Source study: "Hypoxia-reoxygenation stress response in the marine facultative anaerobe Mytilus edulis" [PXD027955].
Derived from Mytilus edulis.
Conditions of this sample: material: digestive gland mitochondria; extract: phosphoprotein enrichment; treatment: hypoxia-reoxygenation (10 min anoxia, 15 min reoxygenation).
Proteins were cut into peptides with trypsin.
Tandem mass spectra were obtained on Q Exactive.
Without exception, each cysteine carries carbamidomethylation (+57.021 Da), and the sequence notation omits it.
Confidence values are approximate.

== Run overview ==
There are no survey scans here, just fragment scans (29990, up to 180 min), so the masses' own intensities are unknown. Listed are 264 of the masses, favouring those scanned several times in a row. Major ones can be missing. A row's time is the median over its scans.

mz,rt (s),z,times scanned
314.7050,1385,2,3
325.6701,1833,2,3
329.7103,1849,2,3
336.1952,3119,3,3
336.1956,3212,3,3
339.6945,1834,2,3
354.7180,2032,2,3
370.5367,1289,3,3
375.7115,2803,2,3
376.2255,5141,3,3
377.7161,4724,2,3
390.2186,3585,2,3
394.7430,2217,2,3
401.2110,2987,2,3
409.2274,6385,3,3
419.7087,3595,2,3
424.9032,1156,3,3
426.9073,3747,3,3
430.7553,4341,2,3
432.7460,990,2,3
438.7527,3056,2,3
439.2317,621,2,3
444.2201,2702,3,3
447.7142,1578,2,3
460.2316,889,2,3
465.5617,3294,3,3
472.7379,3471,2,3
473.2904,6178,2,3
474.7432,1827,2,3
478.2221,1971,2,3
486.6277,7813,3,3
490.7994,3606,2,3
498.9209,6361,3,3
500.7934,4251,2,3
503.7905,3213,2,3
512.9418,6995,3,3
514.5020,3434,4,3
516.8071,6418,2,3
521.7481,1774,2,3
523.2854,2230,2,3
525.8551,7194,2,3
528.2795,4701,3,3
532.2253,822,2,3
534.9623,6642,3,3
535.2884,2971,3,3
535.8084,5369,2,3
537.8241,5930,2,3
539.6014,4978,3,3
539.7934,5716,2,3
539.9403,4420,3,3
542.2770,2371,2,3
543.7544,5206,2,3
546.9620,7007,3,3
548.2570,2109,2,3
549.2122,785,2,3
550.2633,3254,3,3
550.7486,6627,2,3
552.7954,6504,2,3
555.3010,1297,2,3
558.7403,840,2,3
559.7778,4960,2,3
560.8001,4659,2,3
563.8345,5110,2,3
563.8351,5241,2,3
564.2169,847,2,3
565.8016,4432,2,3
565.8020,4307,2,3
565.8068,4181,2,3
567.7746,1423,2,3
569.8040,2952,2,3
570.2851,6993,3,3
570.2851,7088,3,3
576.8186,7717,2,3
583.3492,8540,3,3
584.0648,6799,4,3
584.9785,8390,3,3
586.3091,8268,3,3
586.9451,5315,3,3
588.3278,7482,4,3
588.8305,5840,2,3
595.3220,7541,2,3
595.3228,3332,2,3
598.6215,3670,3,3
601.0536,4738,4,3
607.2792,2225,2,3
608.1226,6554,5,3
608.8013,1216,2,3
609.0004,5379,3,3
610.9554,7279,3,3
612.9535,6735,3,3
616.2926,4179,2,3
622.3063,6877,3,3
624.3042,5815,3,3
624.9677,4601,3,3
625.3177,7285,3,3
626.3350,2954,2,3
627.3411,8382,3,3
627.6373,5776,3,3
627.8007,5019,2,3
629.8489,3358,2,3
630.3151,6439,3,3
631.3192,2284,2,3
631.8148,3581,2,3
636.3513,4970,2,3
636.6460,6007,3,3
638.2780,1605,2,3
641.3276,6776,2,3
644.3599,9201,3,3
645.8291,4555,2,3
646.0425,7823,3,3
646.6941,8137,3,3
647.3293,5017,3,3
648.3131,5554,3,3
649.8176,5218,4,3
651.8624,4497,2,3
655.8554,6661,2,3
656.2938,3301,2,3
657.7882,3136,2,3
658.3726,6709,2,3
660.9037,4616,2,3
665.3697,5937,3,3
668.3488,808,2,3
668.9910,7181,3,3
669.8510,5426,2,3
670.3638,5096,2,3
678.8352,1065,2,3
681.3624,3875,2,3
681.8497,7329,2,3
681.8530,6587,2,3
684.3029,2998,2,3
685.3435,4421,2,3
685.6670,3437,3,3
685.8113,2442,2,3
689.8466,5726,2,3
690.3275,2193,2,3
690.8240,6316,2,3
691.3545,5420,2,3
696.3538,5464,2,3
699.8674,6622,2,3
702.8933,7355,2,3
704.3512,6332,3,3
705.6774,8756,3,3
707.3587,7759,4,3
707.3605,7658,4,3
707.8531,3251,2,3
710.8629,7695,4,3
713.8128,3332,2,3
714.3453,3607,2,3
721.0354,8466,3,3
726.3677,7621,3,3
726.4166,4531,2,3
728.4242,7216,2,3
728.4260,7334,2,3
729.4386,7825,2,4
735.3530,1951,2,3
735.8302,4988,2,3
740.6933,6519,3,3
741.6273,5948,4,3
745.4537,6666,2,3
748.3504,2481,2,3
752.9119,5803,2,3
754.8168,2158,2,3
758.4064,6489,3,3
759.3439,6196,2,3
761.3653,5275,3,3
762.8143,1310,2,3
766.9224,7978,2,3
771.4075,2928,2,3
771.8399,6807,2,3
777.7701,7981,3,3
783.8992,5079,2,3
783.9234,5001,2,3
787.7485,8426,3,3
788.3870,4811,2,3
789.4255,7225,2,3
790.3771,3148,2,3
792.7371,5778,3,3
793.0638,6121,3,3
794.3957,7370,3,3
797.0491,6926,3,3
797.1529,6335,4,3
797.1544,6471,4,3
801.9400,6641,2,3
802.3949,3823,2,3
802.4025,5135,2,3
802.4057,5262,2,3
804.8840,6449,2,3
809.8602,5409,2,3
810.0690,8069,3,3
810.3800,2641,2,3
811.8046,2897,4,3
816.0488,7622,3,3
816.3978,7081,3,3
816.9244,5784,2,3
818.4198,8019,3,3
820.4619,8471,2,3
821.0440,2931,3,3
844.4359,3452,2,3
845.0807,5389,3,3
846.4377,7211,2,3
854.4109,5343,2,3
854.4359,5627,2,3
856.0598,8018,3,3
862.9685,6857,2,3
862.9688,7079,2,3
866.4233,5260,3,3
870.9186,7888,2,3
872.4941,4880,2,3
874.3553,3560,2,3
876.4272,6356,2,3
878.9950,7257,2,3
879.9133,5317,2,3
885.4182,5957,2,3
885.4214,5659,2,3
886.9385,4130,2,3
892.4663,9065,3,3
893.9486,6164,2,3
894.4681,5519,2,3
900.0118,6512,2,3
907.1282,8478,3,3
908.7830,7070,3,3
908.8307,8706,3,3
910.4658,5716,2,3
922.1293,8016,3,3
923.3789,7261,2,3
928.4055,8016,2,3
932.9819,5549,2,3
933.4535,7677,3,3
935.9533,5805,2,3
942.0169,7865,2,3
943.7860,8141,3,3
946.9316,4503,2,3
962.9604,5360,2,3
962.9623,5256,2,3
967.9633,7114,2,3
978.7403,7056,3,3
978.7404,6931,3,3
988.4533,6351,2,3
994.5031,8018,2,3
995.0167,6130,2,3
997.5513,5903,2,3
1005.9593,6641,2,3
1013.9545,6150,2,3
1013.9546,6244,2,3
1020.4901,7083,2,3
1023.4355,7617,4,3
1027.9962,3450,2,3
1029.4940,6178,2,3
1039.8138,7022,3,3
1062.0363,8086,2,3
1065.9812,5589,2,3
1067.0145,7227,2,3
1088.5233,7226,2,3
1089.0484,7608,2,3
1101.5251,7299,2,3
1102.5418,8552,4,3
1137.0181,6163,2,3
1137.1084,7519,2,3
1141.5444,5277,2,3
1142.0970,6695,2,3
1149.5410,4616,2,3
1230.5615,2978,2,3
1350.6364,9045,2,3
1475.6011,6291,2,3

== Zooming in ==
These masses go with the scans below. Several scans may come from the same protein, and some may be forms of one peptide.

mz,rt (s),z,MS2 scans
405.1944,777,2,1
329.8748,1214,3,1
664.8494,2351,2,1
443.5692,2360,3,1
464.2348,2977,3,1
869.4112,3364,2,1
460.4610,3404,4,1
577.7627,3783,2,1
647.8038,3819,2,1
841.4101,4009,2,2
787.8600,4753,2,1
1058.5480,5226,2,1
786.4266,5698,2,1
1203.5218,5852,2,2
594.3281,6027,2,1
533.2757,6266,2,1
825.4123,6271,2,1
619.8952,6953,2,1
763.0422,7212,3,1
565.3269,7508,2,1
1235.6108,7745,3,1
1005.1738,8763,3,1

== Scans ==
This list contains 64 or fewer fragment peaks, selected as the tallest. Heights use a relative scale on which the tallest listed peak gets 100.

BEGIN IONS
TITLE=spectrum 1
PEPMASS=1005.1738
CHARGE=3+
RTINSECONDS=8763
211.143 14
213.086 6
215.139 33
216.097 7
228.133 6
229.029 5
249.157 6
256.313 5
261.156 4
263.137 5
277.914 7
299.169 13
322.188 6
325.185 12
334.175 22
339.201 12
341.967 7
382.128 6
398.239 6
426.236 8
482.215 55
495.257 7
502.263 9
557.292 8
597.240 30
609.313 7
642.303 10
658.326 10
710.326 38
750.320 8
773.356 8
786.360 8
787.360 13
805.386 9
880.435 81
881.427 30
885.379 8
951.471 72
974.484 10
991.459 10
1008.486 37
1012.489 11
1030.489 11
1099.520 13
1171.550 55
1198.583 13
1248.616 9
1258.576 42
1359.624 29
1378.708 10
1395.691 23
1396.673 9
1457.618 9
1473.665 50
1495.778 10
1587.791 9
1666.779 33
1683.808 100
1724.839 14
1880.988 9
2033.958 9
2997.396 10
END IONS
Peak assignments: 322.19 [y2] | 482.22 [y3] | 597.24 [y4] | 710.33 [y5] | 880.44 [y7] | 1008.49 [y8] | 1171.55 [y9] | 1258.58 [y10] | 1359.62 [y11] | 1473.67 [y12] | 1683.81 [y14] | 215.14 [b2] | 557.29 [b5] | 658.33 [b6] | 773.36 [b7] | 1030.49 [b10] | 805.39 [y6-H2O] | 991.46 [y8-NH3] | 1666.78 [y14-NH3] | 1012.49 [b10-H2O] | 1099.52 [b11-H2O] | 1198.58 [b12-H2O] | 211.14 [internal-IP] | 216.10 [internal-NT] | 228.13 [internal-IN] | 299.17 [internal-QGI] | 325.19 [internal-PIN] | 426.24 [internal-PINT]
Ranking:
#1 TIIDNTDTGVSVIPINTSYQGIIDCFR picked at isotope +1: firm, 99%

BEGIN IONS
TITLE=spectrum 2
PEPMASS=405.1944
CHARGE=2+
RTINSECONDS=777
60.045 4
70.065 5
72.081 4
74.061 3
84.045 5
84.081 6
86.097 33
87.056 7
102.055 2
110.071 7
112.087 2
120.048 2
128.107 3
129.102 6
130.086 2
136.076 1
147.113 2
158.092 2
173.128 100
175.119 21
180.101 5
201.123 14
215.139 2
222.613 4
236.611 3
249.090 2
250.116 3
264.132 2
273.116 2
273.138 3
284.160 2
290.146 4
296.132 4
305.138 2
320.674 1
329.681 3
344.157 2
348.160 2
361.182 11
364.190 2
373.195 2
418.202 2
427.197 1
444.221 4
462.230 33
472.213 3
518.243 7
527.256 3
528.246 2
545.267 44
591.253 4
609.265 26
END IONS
Peak assignments: 175.12 [y1] | 290.15 [y2] | 361.18 [y3] | 462.23 [y4] | 609.27 [y5] | 305.14 [y5^2+] | 201.12 [b2] | 348.16 [b3] | 158.09 [y1-NH3] | 273.12 [y2-NH3] | 344.16 [y3-NH3] | 444.22 [y4-H2O] | 222.61 [y4-H2O^2+] | 545.27 [y5-CH4SO] | 591.25 [y5-H2O] | 273.14 [y5-CH4SO^2+] | 296.13 [y5-H2O^2+] | 284.16 [b3-CH4SO] | 60.05 [a1] | 173.13 [a2] | 373.20 [parent-CH4SO^2+] | 249.09 [internal-M[+15.9949]T] | 74.06 [imm(T)] | 86.10 [imm(L/I)] | 112.09 [imm(R-NH3)]
Ranking:
#1 SLM[+15.9949]TADR: firm, 99%

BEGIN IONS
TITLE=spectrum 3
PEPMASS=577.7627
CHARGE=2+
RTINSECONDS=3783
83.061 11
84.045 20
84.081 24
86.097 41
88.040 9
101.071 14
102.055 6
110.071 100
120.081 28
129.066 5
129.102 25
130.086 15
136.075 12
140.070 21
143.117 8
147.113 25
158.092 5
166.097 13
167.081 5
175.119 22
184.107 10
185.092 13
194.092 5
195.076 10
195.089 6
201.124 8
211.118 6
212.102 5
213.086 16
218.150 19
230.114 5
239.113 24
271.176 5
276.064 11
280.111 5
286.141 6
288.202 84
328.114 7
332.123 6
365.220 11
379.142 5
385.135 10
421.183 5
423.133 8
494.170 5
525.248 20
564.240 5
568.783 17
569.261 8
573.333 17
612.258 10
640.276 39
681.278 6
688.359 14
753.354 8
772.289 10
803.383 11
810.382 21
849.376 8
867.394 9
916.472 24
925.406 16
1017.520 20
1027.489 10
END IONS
Peak assignments: 147.11 [y1] | 218.15 [y2] | 365.22 [y3] | 525.25 [y4] | 640.28 [y5] | 753.35 [y6] | 810.38 [y7] | 925.41 [y8] | 230.11 [b2] | 129.10 [y1-H2O] | 130.09 [y1-NH3] | 201.12 [y2-NH3] | 212.10 [b2-H2O] | 213.09 [b2-NH3] | 328.11 [b3-NH3] | 385.14 [b4-NH3] | 612.26 [b6-H2O] | 772.29 [b7-H2O] | 101.07 [a1] | 286.14 [internal-DGL] | 379.14 [internal-CFA] | 423.13 [internal-DCF] | 494.17 [internal-DCFA] | 84.05 [imm(Q-NH3)] | 84.08 [imm(K-NH3)] | 86.10 [imm(L/I)] | 88.04 [imm(D)] | 120.08 [imm(F)]
Ranking:
#1 QTDGLDCFAK: firm, 99%

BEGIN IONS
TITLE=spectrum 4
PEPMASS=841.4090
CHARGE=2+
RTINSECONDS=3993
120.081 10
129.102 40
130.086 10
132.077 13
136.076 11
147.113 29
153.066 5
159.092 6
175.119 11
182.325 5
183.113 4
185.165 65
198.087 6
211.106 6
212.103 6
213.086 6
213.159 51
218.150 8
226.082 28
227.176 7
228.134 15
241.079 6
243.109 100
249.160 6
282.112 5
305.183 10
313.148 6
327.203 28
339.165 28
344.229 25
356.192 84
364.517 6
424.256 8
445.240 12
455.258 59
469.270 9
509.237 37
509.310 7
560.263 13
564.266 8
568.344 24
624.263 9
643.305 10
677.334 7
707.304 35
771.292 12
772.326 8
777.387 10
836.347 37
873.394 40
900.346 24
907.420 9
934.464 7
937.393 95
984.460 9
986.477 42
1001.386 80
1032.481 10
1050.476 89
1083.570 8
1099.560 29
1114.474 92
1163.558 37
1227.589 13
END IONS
Peak assignments: 147.11 [y1] | 218.15 [y2] | 305.18 [y3] | 509.24 [y5] | 624.26 [y6] | 771.29 [y7] | 900.35 [y8] | 1001.39 [y9] | 1114.47 [y10] | 213.16 [b2] | 327.20 [b3] | 455.26 [b4] | 568.34 [b5] | 129.10 [y1-H2O] | 130.09 [y1-NH3] | 445.24 [y5-CH4SO] | 560.26 [y6-CH4SO] | 707.30 [y7-CH4SO] | 836.35 [y8-CH4SO] | 937.39 [y9-CH4SO] | 1050.48 [y10-CH4SO] | 1163.56 [y11-CH4SO] | 185.17 [a2] | 356.19 [internal-INQ]
Ranking:
#1 VINQLLTEM[+15.9949]DGM[+15.9949]SAK: firm, 99%

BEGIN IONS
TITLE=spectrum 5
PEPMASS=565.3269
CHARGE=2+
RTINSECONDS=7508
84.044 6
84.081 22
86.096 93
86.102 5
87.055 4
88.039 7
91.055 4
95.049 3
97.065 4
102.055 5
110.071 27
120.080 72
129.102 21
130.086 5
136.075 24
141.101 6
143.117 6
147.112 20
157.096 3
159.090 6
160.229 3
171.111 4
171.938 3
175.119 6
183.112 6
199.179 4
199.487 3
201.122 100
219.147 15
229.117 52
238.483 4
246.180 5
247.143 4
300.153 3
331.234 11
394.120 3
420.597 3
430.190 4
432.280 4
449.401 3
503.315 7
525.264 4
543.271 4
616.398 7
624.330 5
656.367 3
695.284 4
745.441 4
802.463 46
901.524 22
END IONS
Peak assignments: 147.11 [y1] | 331.23 [y3] | 432.28 [y4] | 503.32 [y5] | 616.40 [y6] | 745.44 [y7] | 802.46 [y8] | 901.52 [y9] | 229.12 [b2] | 129.10 [y1-H2O] | 130.09 [y1-NH3] | 88.04 [a1] | 201.12 [a2] | 157.10 [internal-VG] | 300.15 [internal-GEL] | 84.04 [imm(E-H2O)] | 84.08 [imm(K-NH3)] | 86.10 [imm(L/I)] | 102.06 [imm(E)]
Ranking:
#1 DLVGELATAIK: firm, 99%

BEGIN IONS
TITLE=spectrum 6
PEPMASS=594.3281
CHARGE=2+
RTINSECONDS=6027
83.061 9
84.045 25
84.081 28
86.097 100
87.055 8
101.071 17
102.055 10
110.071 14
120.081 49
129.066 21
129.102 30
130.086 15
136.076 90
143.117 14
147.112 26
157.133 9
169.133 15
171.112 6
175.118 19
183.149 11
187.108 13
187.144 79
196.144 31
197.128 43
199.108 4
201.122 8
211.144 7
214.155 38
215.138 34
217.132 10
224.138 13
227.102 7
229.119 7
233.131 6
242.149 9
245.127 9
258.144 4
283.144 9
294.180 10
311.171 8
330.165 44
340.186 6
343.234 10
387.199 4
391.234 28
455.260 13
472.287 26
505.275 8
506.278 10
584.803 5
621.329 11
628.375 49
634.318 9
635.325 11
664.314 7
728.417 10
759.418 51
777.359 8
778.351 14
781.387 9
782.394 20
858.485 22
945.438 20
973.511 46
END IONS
Peak assignments: 175.12 [y1] | 472.29 [y4] | 628.38 [y6] | 759.42 [y7] | 858.49 [y8] | 973.51 [y9] | 215.14 [b2] | 330.17 [b3] | 245.13 [y2-NH3] | 455.26 [y4-NH3] | 197.13 [b2-H2O] | 187.14 [a2] | 183.15 [internal-PI-CO] | 201.12 [internal-IS] | 211.14 [internal-PI] | 229.12 [internal-LD] | 86.10 [imm(L/I)]
Ranking:
#1 TLDVMGVPISR: firm, 99%

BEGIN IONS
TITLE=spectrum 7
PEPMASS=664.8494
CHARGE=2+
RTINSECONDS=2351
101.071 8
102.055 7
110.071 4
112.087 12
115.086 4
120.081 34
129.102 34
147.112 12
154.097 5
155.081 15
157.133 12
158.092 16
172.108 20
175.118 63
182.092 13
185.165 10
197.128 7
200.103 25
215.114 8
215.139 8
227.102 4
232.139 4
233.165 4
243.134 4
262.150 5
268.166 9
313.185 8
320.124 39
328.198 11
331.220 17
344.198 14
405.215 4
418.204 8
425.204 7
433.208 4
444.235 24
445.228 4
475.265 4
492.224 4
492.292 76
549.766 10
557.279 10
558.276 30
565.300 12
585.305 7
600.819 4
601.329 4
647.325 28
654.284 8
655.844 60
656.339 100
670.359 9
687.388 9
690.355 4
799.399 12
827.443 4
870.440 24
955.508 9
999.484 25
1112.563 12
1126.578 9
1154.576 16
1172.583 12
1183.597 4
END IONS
Peak assignments: 175.12 [y1] | 418.20 [y3] | 687.39 [y5] | 344.20 [y5^2+] | 444.24 [y7^2+] | 565.30 [y9^2+] | 600.82 [y10^2+] | 200.10 [b2] | 313.19 [b3] | 1154.58 [b10] | 158.09 [y1-NH3] | 557.28 [y4-NH3] | 670.36 [y5-NH3] | 799.40 [y6-NH3] | 870.44 [y7-NH3] | 999.48 [y8-NH3] | 1112.56 [y9-NH3] | 1183.60 [y10-NH3] | 182.09 [b2-H2O] | 425.20 [b4-NH3] | 101.07 [a1] | 172.11 [a2] | 1126.58 [a10] | 655.84 [parent-H2O^2+] | 656.34 [parent-NH3^2+] | 215.14 [internal-IE-CO] | 243.13 [internal-IE] | 102.06 [imm(E)] | 112.09 [imm(R-NH3)]
Ranking:
#1 QAIEAEIRNER: firm, 99%

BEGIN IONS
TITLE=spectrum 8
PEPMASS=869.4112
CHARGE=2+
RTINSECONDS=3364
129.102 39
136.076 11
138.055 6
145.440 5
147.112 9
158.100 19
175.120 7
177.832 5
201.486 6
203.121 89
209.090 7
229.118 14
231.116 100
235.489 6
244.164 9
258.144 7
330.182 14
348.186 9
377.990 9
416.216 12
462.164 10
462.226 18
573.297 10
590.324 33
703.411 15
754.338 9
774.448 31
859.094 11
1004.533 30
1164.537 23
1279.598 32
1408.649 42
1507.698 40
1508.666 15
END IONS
Peak assignments: 147.11 [y1] | 348.19 [y3] | 462.23 [y4] | 590.32 [y5] | 703.41 [y6] | 774.45 [y7] | 1004.53 [y9] | 1279.60 [y11] | 1408.65 [y12] | 1507.70 [y13] | 231.12 [b2] | 330.18 [b3] | 129.10 [y1-H2O] | 573.30 [y5-NH3] | 203.12 [a2] | 229.12 [internal-VE] | 462.16 [internal-CTEA]
Ranking:
#1 MVVEDCTEALKNNSK: firm, 99%

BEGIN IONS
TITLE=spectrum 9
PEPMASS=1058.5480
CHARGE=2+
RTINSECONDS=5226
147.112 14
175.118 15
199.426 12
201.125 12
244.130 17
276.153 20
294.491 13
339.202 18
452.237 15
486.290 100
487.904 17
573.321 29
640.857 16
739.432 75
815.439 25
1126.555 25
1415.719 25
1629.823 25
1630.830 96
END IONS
Peak assignments: 147.11 [y1] | 276.15 [y2] | 486.29 [y4] | 573.32 [y5] | 815.44 [y7] | 244.13 [b2] | 1629.82 [b14] | 339.20 [b3-H2O] | 1630.83 [b14 isotope]
Ranking:
#1 DKLESQNDLEKELSPLEK picked at isotope +1: good, 90%

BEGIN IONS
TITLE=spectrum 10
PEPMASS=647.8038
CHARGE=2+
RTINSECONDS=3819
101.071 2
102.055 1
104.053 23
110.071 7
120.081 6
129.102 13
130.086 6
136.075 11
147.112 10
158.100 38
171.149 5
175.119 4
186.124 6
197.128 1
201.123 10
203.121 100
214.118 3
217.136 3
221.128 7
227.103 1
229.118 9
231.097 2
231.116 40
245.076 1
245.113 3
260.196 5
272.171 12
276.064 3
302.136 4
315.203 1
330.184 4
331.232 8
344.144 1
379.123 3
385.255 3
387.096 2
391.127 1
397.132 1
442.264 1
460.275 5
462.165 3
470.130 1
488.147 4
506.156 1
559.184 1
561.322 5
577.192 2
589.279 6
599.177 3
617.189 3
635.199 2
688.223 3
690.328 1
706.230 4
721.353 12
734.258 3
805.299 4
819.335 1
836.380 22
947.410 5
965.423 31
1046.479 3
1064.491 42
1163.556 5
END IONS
Relative to scan 8, the neutral mass is about 443.21 Da lighter. Recurring here: that scan's b2, b3 and y1. Shifted by that mass: scan 8's y6 to 260.20 (y2 here), y7 to 331.23 (y3 here), y9 to 561.32 (y5 here), y11 to 836.38 (y7 here), y12 to 965.42 (y8 here).
Peak assignments: 147.11 [y1] | 260.20 [y2] | 331.23 [y3] | 460.28 [y4] | 561.32 [y5] | 721.35 [y6] | 836.38 [y7] | 965.42 [y8] | 1064.49 [y9] | 1163.56 [y10] | 231.12 [b2] | 330.18 [b3] | 129.10 [y1-H2O] | 130.09 [y1-NH3] | 442.26 [y4-H2O] | 947.41 [y8-H2O] | 1046.48 [y9-H2O] | 203.12 [a2] | 201.12 [internal-VE-CO] | 229.12 [internal-VE] | 231.10 [internal-TE] | 245.08 [internal-ED] | 276.06 [internal-DC] | 302.14 [internal-TEA] | 344.14 [internal-VED] | 391.13 [internal-CTE] | 462.17 [internal-CTEA] | 506.16 [internal-EDCT] | 102.06 [imm(E)] | 104.05 [imm(M)]
Ranking:
#1 MVVEDCTEALK: firm, 99%

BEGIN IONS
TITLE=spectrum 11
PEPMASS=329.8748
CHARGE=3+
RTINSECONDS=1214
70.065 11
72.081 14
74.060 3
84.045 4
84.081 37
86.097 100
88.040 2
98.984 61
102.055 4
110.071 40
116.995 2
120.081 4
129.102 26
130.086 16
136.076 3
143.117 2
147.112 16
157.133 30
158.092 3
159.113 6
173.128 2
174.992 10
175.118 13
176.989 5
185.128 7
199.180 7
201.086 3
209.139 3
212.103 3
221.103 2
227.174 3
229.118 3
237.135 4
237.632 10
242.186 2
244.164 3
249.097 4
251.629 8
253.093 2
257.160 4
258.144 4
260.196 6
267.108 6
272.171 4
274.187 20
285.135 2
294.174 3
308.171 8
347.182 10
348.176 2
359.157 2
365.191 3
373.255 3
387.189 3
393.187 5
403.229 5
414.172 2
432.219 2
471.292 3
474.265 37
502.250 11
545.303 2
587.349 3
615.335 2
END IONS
Peak assignments: 147.11 [y1] | 74.06 [y1^2+] | 260.20 [y2] | 237.14 [b2] | 365.19 [b3] | 502.25 [b4] | 251.63 [b4^2+] | 615.34 [b5] | 308.17 [b5^2+] | 129.10 [y1-H2O] | 130.09 [y1-NH3] | 242.19 [y2-H2O] | 347.18 [b3-H2O] | 209.14 [a2] | 72.08 [imm(V)] | 84.05 [imm(Q-NH3)] | 84.08 [imm(K-NH3)] | 86.10 [imm(L/I)] | 110.07 [imm(H)]
Ranking:
#1 HVQHLLLK: firm, 98%

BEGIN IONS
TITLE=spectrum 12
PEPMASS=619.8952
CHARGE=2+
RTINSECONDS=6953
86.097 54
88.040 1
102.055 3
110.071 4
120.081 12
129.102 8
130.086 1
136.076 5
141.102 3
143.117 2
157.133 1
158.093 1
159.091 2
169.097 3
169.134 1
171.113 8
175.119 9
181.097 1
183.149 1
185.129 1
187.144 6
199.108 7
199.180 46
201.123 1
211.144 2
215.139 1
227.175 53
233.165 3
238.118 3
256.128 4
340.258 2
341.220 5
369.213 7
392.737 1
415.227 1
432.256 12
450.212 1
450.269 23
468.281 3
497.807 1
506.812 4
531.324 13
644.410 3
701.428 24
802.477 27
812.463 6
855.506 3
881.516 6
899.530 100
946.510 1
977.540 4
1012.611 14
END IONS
Peak assignments: 175.12 [y1] | 432.26 [y4] | 531.32 [y5] | 644.41 [y6] | 701.43 [y7] | 802.48 [y8] | 899.53 [y9] | 450.27 [y9^2+] | 1012.61 [y10] | 506.81 [y10^2+] | 227.18 [b2] | 340.26 [b3] | 158.09 [y1-NH3] | 415.23 [y4-NH3] | 392.74 [y8-H2O^2+] | 881.52 [y9-H2O] | 497.81 [y10-H2O^2+] | 199.18 [a2] | 143.12 [internal-GL-CO] | 171.11 [internal-GL] | 181.10 [internal-PT-H2O] | 183.15 [internal-LP-CO] | 199.11 [internal-PT] | 201.12 [internal-LS] | 211.14 [internal-LP] | 238.12 [internal-PTG-H2O] | 256.13 [internal-PTG] | 369.21 [internal-LPTG] | 468.28 [internal-PTGLV] | 86.10 [imm(L/I)]
Ranking:
#1 LLLPTGLVGLSR: firm, 99%

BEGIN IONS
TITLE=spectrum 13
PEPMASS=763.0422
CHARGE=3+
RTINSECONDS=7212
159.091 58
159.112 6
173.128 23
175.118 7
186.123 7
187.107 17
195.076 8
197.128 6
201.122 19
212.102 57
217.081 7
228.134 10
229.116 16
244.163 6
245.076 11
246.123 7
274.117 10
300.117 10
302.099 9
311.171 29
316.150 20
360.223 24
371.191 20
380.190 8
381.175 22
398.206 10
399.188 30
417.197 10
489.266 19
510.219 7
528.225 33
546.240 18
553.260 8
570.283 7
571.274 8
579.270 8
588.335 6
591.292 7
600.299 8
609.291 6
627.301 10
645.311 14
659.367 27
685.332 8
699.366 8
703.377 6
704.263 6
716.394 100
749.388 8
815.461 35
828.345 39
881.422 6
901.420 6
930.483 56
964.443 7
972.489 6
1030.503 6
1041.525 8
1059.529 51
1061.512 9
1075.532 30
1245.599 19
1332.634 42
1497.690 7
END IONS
Peak assignments: 360.22 [y3] | 489.27 [y4] | 659.37 [y6] | 716.39 [y7] | 815.46 [y8] | 930.48 [y9] | 1059.53 [y10] | 1245.60 [y11] | 1332.63 [y12] | 417.20 [b4] | 546.24 [b5] | 645.31 [b6] | 699.37 [y7-NH3] | 1041.53 [y10-H2O] | 300.12 [b3-H2O] | 399.19 [b4-H2O] | 528.23 [b5-H2O] | 627.30 [b6-H2O] | 159.11 [internal-SV-CO] | 187.11 [internal-SV] | 197.13 [internal-VP] | 201.12 [internal-VE-CO] | 212.10 [internal-PN] | 217.08 [internal-ED-CO] | 228.13 [internal-GGL] | 229.12 [internal-VE] | 245.08 [internal-ED] | 246.12 [internal-SW-CO] | 274.12 [internal-SW] | 311.17 [internal-VPN] | 316.15 [internal-SVE] | 159.09 [imm(W)]
Ranking:
#1 ETSVEVPNVSWEDVGGLENVK: firm, 99%

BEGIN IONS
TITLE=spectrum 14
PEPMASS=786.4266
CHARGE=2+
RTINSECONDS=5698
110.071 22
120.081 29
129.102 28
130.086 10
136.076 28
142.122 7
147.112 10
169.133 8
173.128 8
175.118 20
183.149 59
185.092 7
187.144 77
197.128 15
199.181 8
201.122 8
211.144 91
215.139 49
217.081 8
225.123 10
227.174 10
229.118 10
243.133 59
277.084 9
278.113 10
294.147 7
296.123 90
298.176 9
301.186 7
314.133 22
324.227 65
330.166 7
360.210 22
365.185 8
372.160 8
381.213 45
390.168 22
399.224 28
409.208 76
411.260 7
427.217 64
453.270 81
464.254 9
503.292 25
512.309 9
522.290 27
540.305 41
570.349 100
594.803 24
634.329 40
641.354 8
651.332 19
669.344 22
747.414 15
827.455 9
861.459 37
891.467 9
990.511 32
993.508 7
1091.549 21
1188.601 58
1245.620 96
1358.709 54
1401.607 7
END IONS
Peak assignments: 147.11 [y1] | 243.13 [b2] | 330.17 [b3] | 427.22 [b4] | 540.31 [b5] | 669.34 [b6] | 399.22 [b7^2+] | 129.10 [y1-H2O] | 130.09 [y1-NH3] | 225.12 [b2-H2O] | 409.21 [b4-H2O] | 522.29 [b5-H2O] | 651.33 [b6-H2O] | 215.14 [a2] | 512.31 [a5] | 298.18 [internal-LSP] | 411.26 [internal-LSPL]
Ranking:
#1 ELSPLEKAQADKNK picked at isotope +1: firm, 98%

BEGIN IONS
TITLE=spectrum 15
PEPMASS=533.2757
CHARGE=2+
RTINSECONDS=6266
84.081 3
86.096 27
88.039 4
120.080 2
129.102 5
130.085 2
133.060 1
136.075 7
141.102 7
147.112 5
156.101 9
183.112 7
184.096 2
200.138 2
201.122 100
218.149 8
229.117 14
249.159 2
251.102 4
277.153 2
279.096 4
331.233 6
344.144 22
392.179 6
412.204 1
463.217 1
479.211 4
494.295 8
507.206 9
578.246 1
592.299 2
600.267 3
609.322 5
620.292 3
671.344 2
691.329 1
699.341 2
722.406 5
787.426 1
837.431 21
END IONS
Peak assignments: 147.11 [y1] | 218.15 [y2] | 331.23 [y3] | 494.30 [y4] | 609.32 [y5] | 722.41 [y6] | 837.43 [y7] | 229.12 [b2] | 344.14 [b3] | 129.10 [y1-H2O] | 130.09 [y1-NH3] | 200.14 [y2-H2O] | 592.30 [y5-NH3] | 88.04 [a1] | 201.12 [a2] | 249.16 [internal-YL-CO] | 251.10 [internal-DY-CO] | 277.15 [internal-YL] | 279.10 [internal-DY] | 392.18 [internal-LDY] | 463.22 [internal-DYLA] | 507.21 [internal-DLDY] | 84.08 [imm(K-NH3)] | 86.10 [imm(L/I)] | 136.08 [imm(Y)]
Ranking:
#1 DIDLDYLAK: firm, 99%

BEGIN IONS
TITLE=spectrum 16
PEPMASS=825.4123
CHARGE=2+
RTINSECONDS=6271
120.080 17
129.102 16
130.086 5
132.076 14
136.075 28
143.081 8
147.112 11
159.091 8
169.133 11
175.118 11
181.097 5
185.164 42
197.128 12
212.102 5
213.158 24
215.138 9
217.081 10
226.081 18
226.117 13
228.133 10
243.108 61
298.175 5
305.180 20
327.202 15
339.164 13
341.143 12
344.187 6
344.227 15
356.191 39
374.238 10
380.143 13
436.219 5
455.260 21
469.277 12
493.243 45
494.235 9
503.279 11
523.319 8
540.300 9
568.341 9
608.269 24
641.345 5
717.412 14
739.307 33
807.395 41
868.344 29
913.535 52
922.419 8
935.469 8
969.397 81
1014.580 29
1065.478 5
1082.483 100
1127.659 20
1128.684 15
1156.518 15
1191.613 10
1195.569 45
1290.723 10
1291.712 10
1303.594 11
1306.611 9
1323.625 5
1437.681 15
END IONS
Compared with scan 4, the neutral mass is about 31.99 Da lighter. Shared peaks include scan 4's b2, b3, b4, b5, y1 and y3. Moved by the same mass: that scan's y7 to 739.31, y8 to 868.34, y9 to 969.40, y10 to 1082.48.
Peak assignments: 147.11 [y1] | 305.18 [y3] | 436.22 [y4] | 493.24 [y5] | 608.27 [y6] | 739.31 [y7] | 868.34 [y8] | 969.40 [y9] | 1082.48 [y10] | 1195.57 [y11] | 1323.63 [y12] | 1437.68 [y13] | 213.16 [b2] | 327.20 [b3] | 455.26 [b4] | 568.34 [b5] | 129.10 [y1-H2O] | 130.09 [y1-NH3] | 1306.61 [y12-NH3] | 185.16 [a2] | 197.13 [internal-LT-H2O] | 215.14 [internal-LT] | 228.13 [internal-IN] | 243.11 [internal-NQ] | 356.19 [internal-INQ] | 469.28 [internal-INQL]
Ranking:
#1 VINQLLTEMDGMSAK: firm, 99%
Further peaks fit a co-eluting peptide: AASEYLTPVTLELGGK/2 at m/z 824.94, with 143.08 [b2] | 374.24 [y4] | 503.28 [y5] | 717.41 [y7] | 913.54 [y9] | 1014.58 [y10] | 1127.66 [y11] | 1290.72 [y12]

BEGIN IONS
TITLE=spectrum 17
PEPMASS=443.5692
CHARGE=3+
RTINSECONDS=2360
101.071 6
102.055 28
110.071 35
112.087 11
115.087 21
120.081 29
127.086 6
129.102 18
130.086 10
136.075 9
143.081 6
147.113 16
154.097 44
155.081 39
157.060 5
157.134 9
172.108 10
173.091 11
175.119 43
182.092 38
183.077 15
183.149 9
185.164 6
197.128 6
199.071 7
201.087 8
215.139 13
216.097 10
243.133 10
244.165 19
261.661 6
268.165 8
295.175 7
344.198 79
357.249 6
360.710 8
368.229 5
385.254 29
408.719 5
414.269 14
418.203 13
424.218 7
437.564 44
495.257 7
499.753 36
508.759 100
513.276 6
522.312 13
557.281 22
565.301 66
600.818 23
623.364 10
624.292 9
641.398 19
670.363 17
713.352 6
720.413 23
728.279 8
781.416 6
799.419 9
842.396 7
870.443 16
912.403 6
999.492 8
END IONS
Same neutral mass as scan 7, in a different charge state and at about the same time. Shared peaks include scan 7's y1, y3, y5^2+, y9^2+ and y10^2+.
Peak assignments: 175.12 [y1] | 418.20 [y3] | 344.20 [y5^2+] | 408.72 [y6^2+] | 508.76 [y8^2+] | 565.30 [y9^2+] | 600.82 [y10^2+] | 557.28 [y4-NH3] | 670.36 [y5-NH3] | 870.44 [y7-NH3] | 999.49 [y8-NH3] | 499.75 [y8-H2O^2+] | 182.09 [b2-H2O] | 183.08 [b2-NH3] | 295.18 [b3-H2O] | 424.22 [b4-H2O] | 495.26 [b5-H2O] | 624.29 [b6-H2O] | 101.07 [a1] | 172.11 [a2] | 437.56 [parent-H2O^3+] | 173.09 [internal-EA-CO] | 201.09 [internal-EA] | 215.14 [internal-IE-CO] | 243.13 [internal-IE] | 513.28 [internal-EIRN] | 102.06 [imm(E)] | 112.09 [imm(R-NH3)]
Ranking:
#1 QAIEAEIRNER: firm, 99%
Further peaks fit a co-eluting peptide: AASDTAHTDLAPTHPIR/4 at m/z 444.23, with 143.08 [b2] | 385.25 [y3] | 522.31 [y4] | 623.36 [y5] | 720.41 [y6]

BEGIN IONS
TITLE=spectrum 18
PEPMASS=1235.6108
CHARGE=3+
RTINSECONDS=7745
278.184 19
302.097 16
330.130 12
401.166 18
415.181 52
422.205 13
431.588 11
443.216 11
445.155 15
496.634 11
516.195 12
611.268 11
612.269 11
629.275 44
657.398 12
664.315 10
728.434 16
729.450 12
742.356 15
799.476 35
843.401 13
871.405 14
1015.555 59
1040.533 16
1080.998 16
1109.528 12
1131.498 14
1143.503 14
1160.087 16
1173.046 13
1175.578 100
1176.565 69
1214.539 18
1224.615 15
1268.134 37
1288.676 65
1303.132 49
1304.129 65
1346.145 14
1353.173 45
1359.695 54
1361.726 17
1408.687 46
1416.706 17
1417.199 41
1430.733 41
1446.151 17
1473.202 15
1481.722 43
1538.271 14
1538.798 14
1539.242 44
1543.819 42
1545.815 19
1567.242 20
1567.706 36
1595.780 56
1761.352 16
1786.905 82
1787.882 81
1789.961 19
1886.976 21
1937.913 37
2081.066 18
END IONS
Peak assignments: 657.40 [y5] | 728.43 [y6] | 799.48 [y7] | 1015.56 [y9] | 1175.58 [y10] | 1288.68 [y11] | 1359.70 [y12] | 1430.73 [y13] | 1543.82 [y14] | 1786.91 [y17] | 1040.53 [y20^2+] | 1303.13 [y25^2+] | 1417.20 [y27^2+] | 1481.72 [y28^2+] | 1538.27 [y29^2+] | 1595.78 [y30^2+] | 415.18 [b4] | 629.28 [b6] | 742.36 [b7] | 871.41 [b8] | 1081.00 [b21^2+] | 1173.05 [b23^2+] | 1408.69 [y27-NH3^2+] | 1473.20 [y28-NH3^2+] | 611.27 [b6-H2O] | 843.40 [a8] | 302.10 [internal-ADD] | 330.13 [internal-DDV] | 401.17 [internal-ADDV] | 445.16 [internal-DDVD] | 612.27 [b6-H2O isotope]
Ranking:
#1 LADDVDLEQ[+0.9840]VASETHGHVGADLAALCSEAALQQIR picked at isotope +1: good, 85%
#2 anything else: speculative, 15%

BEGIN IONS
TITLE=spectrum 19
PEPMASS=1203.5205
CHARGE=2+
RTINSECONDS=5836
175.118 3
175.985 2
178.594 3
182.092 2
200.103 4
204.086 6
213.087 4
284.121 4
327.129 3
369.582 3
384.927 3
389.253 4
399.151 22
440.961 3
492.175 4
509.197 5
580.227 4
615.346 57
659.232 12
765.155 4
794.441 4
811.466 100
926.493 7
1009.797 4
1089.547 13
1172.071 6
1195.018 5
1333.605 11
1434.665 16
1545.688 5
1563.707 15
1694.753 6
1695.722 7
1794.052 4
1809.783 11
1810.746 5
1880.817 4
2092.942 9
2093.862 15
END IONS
Peak assignments: 175.12 [y1] | 389.25 [y3] | 615.35 [y5] | 811.47 [y7] | 926.49 [y8] | 1089.55 [y9] | 1434.67 [y12] | 1563.71 [y13] | 1694.75 [y14] | 1809.78 [y15] | 1880.82 [y16] | 200.10 [b2] | 794.44 [y7-NH3] | 1545.69 [y13-H2O] | 182.09 [b2-H2O] | 509.20 [b5-NH3] | 1195.02 [parent-NH3^2+] | 213.09 [internal-PD] | 284.12 [internal-PDA] | 327.13 [internal-NPD] | 399.15 [internal-PDAD] | 659.23 [internal-PDADME]
Ranking:
#1 QANPDADMETEDYDPVPEITR: firm, 99%

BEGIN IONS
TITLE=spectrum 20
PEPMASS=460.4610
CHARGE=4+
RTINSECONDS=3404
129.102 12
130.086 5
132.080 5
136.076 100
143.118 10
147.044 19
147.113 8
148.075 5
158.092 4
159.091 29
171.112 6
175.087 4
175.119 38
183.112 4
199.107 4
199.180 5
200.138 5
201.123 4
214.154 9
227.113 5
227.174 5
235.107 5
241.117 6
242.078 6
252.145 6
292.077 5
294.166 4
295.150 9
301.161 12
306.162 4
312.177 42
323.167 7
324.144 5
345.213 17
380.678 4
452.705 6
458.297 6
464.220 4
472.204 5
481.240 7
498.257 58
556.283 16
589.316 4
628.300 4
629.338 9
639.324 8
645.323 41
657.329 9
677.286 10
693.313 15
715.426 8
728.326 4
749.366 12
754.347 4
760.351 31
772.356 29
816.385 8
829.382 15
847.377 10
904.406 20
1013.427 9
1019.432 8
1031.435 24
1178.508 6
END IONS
Peak assignments: 175.12 [y1] | 312.18 [y2] | 498.26 [y3] | 645.32 [y4] | 323.17 [y4^2+] | 760.35 [y5] | 380.68 [y5^2+] | 847.38 [y6] | 904.41 [y7] | 452.71 [y7^2+] | 1019.43 [y8] | 464.22 [b4] | 158.09 [y1-NH3] | 294.17 [y2-H2O] | 295.15 [y2-NH3] | 241.12 [y3-NH3^2+] | 628.30 [y4-NH3] | 829.38 [y6-H2O] | 171.11 [internal-PT-CO] | 199.11 [internal-PT] | 301.16 [internal-GSR] | 324.14 [internal-WH] | 472.20 [internal-PTGTD] | 136.08 [imm(Y)] | 159.09 [imm(W)]
Ranking:
#1 YGSRPTGTDGSDFWHR: firm, 99%

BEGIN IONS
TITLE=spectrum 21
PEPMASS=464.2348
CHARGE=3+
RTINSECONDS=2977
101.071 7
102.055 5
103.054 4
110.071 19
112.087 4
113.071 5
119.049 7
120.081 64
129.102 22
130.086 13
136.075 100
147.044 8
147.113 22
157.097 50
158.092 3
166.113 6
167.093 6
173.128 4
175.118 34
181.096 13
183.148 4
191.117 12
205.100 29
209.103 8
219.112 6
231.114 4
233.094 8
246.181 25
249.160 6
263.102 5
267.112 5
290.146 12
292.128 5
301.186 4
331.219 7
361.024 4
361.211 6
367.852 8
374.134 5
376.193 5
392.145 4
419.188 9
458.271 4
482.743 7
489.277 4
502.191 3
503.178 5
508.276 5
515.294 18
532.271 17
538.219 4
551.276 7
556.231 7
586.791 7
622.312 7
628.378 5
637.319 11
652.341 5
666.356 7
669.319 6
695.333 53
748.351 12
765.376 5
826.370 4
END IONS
Peak assignments: 175.12 [y1] | 331.22 [y2] | 166.11 [y2^2+] | 482.74 [y7^2+] | 551.28 [y8^2+] | 367.85 [y8^3+] | 586.79 [y9^2+] | 622.31 [y10^2+] | 219.11 [b2] | 290.15 [b3] | 158.09 [y1-NH3] | 205.10 [b4-H2O^2+] | 191.12 [a2] | 102.06 [imm(E)] | 110.07 [imm(H)] | 112.09 [imm(R-NH3)] | 120.08 [imm(F)]
Ranking:
#1 FAAHEEFLDRR: firm, 99%

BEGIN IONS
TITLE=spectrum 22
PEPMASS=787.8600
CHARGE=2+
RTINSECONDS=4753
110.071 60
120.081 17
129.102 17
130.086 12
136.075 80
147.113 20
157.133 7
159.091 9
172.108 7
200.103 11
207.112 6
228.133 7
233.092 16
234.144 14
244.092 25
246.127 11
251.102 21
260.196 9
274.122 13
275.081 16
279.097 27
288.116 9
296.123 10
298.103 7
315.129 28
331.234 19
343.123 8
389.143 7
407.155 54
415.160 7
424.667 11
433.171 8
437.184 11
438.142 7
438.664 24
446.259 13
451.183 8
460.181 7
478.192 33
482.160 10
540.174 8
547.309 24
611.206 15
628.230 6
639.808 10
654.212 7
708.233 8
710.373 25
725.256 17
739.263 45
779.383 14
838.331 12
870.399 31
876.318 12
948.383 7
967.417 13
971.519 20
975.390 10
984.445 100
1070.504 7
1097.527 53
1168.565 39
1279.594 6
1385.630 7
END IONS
Peak assignments: 147.11 [y1] | 260.20 [y2] | 331.23 [y3] | 446.26 [y4] | 547.31 [y5] | 710.37 [y6] | 870.40 [y7] | 984.45 [y8] | 1097.53 [y9] | 1168.57 [y10] | 279.10 [b2] | 407.16 [b3] | 478.19 [b4] | 129.10 [y1-H2O] | 130.09 [y1-NH3] | 967.42 [y8-NH3] | 1279.59 [y11-NH3] | 639.81 [y11-H2O^2+] | 389.14 [b3-H2O] | 460.18 [b4-H2O] | 251.10 [a2] | 172.11 [internal-QA-CO] | 200.10 [internal-QA] | 228.13 [internal-IN] | 244.09 [internal-DQ] | 275.08 [internal-NC] | 288.12 [internal-TDA] | 315.13 [internal-DQA] | 438.14 [internal-NCY] | 451.18 [internal-YTDA] | 540.17 [internal-CYTD] | 136.08 [imm(Y)]
Ranking:
#1 YDQAINCYTDAIK: firm, 99%

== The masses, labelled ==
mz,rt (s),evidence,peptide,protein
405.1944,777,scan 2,SLM[+15.9949]TADR,TOM70 (A0A8S3TN41)
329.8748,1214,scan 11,HVQHLLLK,SLC25A46 (A0A8S3SI59)
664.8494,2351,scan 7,QAIEAEIRNER,VCP (A0A8S3PZ30)
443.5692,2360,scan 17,QAIEAEIRNER,VCP (A0A8S3PZ30)
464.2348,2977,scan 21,FAAHEEFLDRR,Proline dehydrogenase (A0A8S3TM52)
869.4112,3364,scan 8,MVVEDCTEALKNNSK,TOM70 (A0A8S3TN41)
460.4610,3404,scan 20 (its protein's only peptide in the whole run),YGSRPTGTDGSDFWHR,Protein jagunal (A0A8S3RRK7) (rests on one peptide)
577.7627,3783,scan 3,QTDGLDCFAK,TOM70 (A0A8S3TN41)
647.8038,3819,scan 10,MVVEDCTEALK,TOM70 (A0A8S3TN41)
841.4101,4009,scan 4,VINQLLTEM[+15.9949]DGM[+15.9949]SAK,VCP (A0A8S3PZ30)
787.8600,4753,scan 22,YDQAINCYTDAIK,TOM70 (A0A8S3TN41)
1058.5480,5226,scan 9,DKLESQNDLEKELSPLEK picked at isotope +1,TOM70 (A0A8S3TN41)
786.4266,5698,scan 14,ELSPLEKAQADKNK picked at isotope +1,TOM70 (A0A8S3TN41)
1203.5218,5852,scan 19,QANPDADMETEDYDPVPEITR,VCP (A0A8S3PZ30)
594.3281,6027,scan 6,TLDVMGVPISR,Proline dehydrogenase (A0A8S3TM52)
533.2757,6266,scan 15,DIDLDYLAK,VCP (A0A8S3PZ30)
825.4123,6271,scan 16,VINQLLTEMDGMSAK,VCP (A0A8S3PZ30)
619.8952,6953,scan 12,LLLPTGLVGLSR,SLC25A46 (A0A8S3SI59)
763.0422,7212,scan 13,ETSVEVPNVSWEDVGGLENVK,VCP (A0A8S3PZ30)
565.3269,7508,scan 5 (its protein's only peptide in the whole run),DLVGELATAIK,alpha-L-fucosidase (A0A8S3QPR1) (rests on one peptide)
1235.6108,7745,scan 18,LADDVDLEQ[+0.9840]VASETHGHVGADLAALCSEAALQQIR picked at isotope +1,VCP (A0A8S3PZ30)
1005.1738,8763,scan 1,TIIDNTDTGVSVIPINTSYQGIIDCFR picked at isotope +1,SLC25A46 (A0A8S3SI59)

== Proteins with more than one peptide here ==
- Scans 1, 11 and 12: 3 peptides of SLC25A46 (MEDL_34671, A0A8S3SI59). These scans cover residues 156-163, 221-232 and 309-335 of its 388 residues.
- Scans 2, 3, 8, 9, 10, 14 and 22: 7 peptides of TOM70 (MEDL_47691, A0A8S3TN41). These scans cover residues 17-41, 51-63, 92-106, 145-151 and 301-310 of its 445 residues.
- Scans 4, 7, 13, 15, 16, 17, 18 and 19: 6 peptides of VCP (MEDL_2453, A0A8S3PZ30). These scans cover residues 281-315, 357-377, 491-505, 560-568, 592-602 and 605-625 of its 695 residues.
- Scans 6 and 21: 2 peptides of Proline dehydrogenase (MEDL_43624, A0A8S3TM52). These scans cover residues 188-198 and 288-298 of its 612 residues.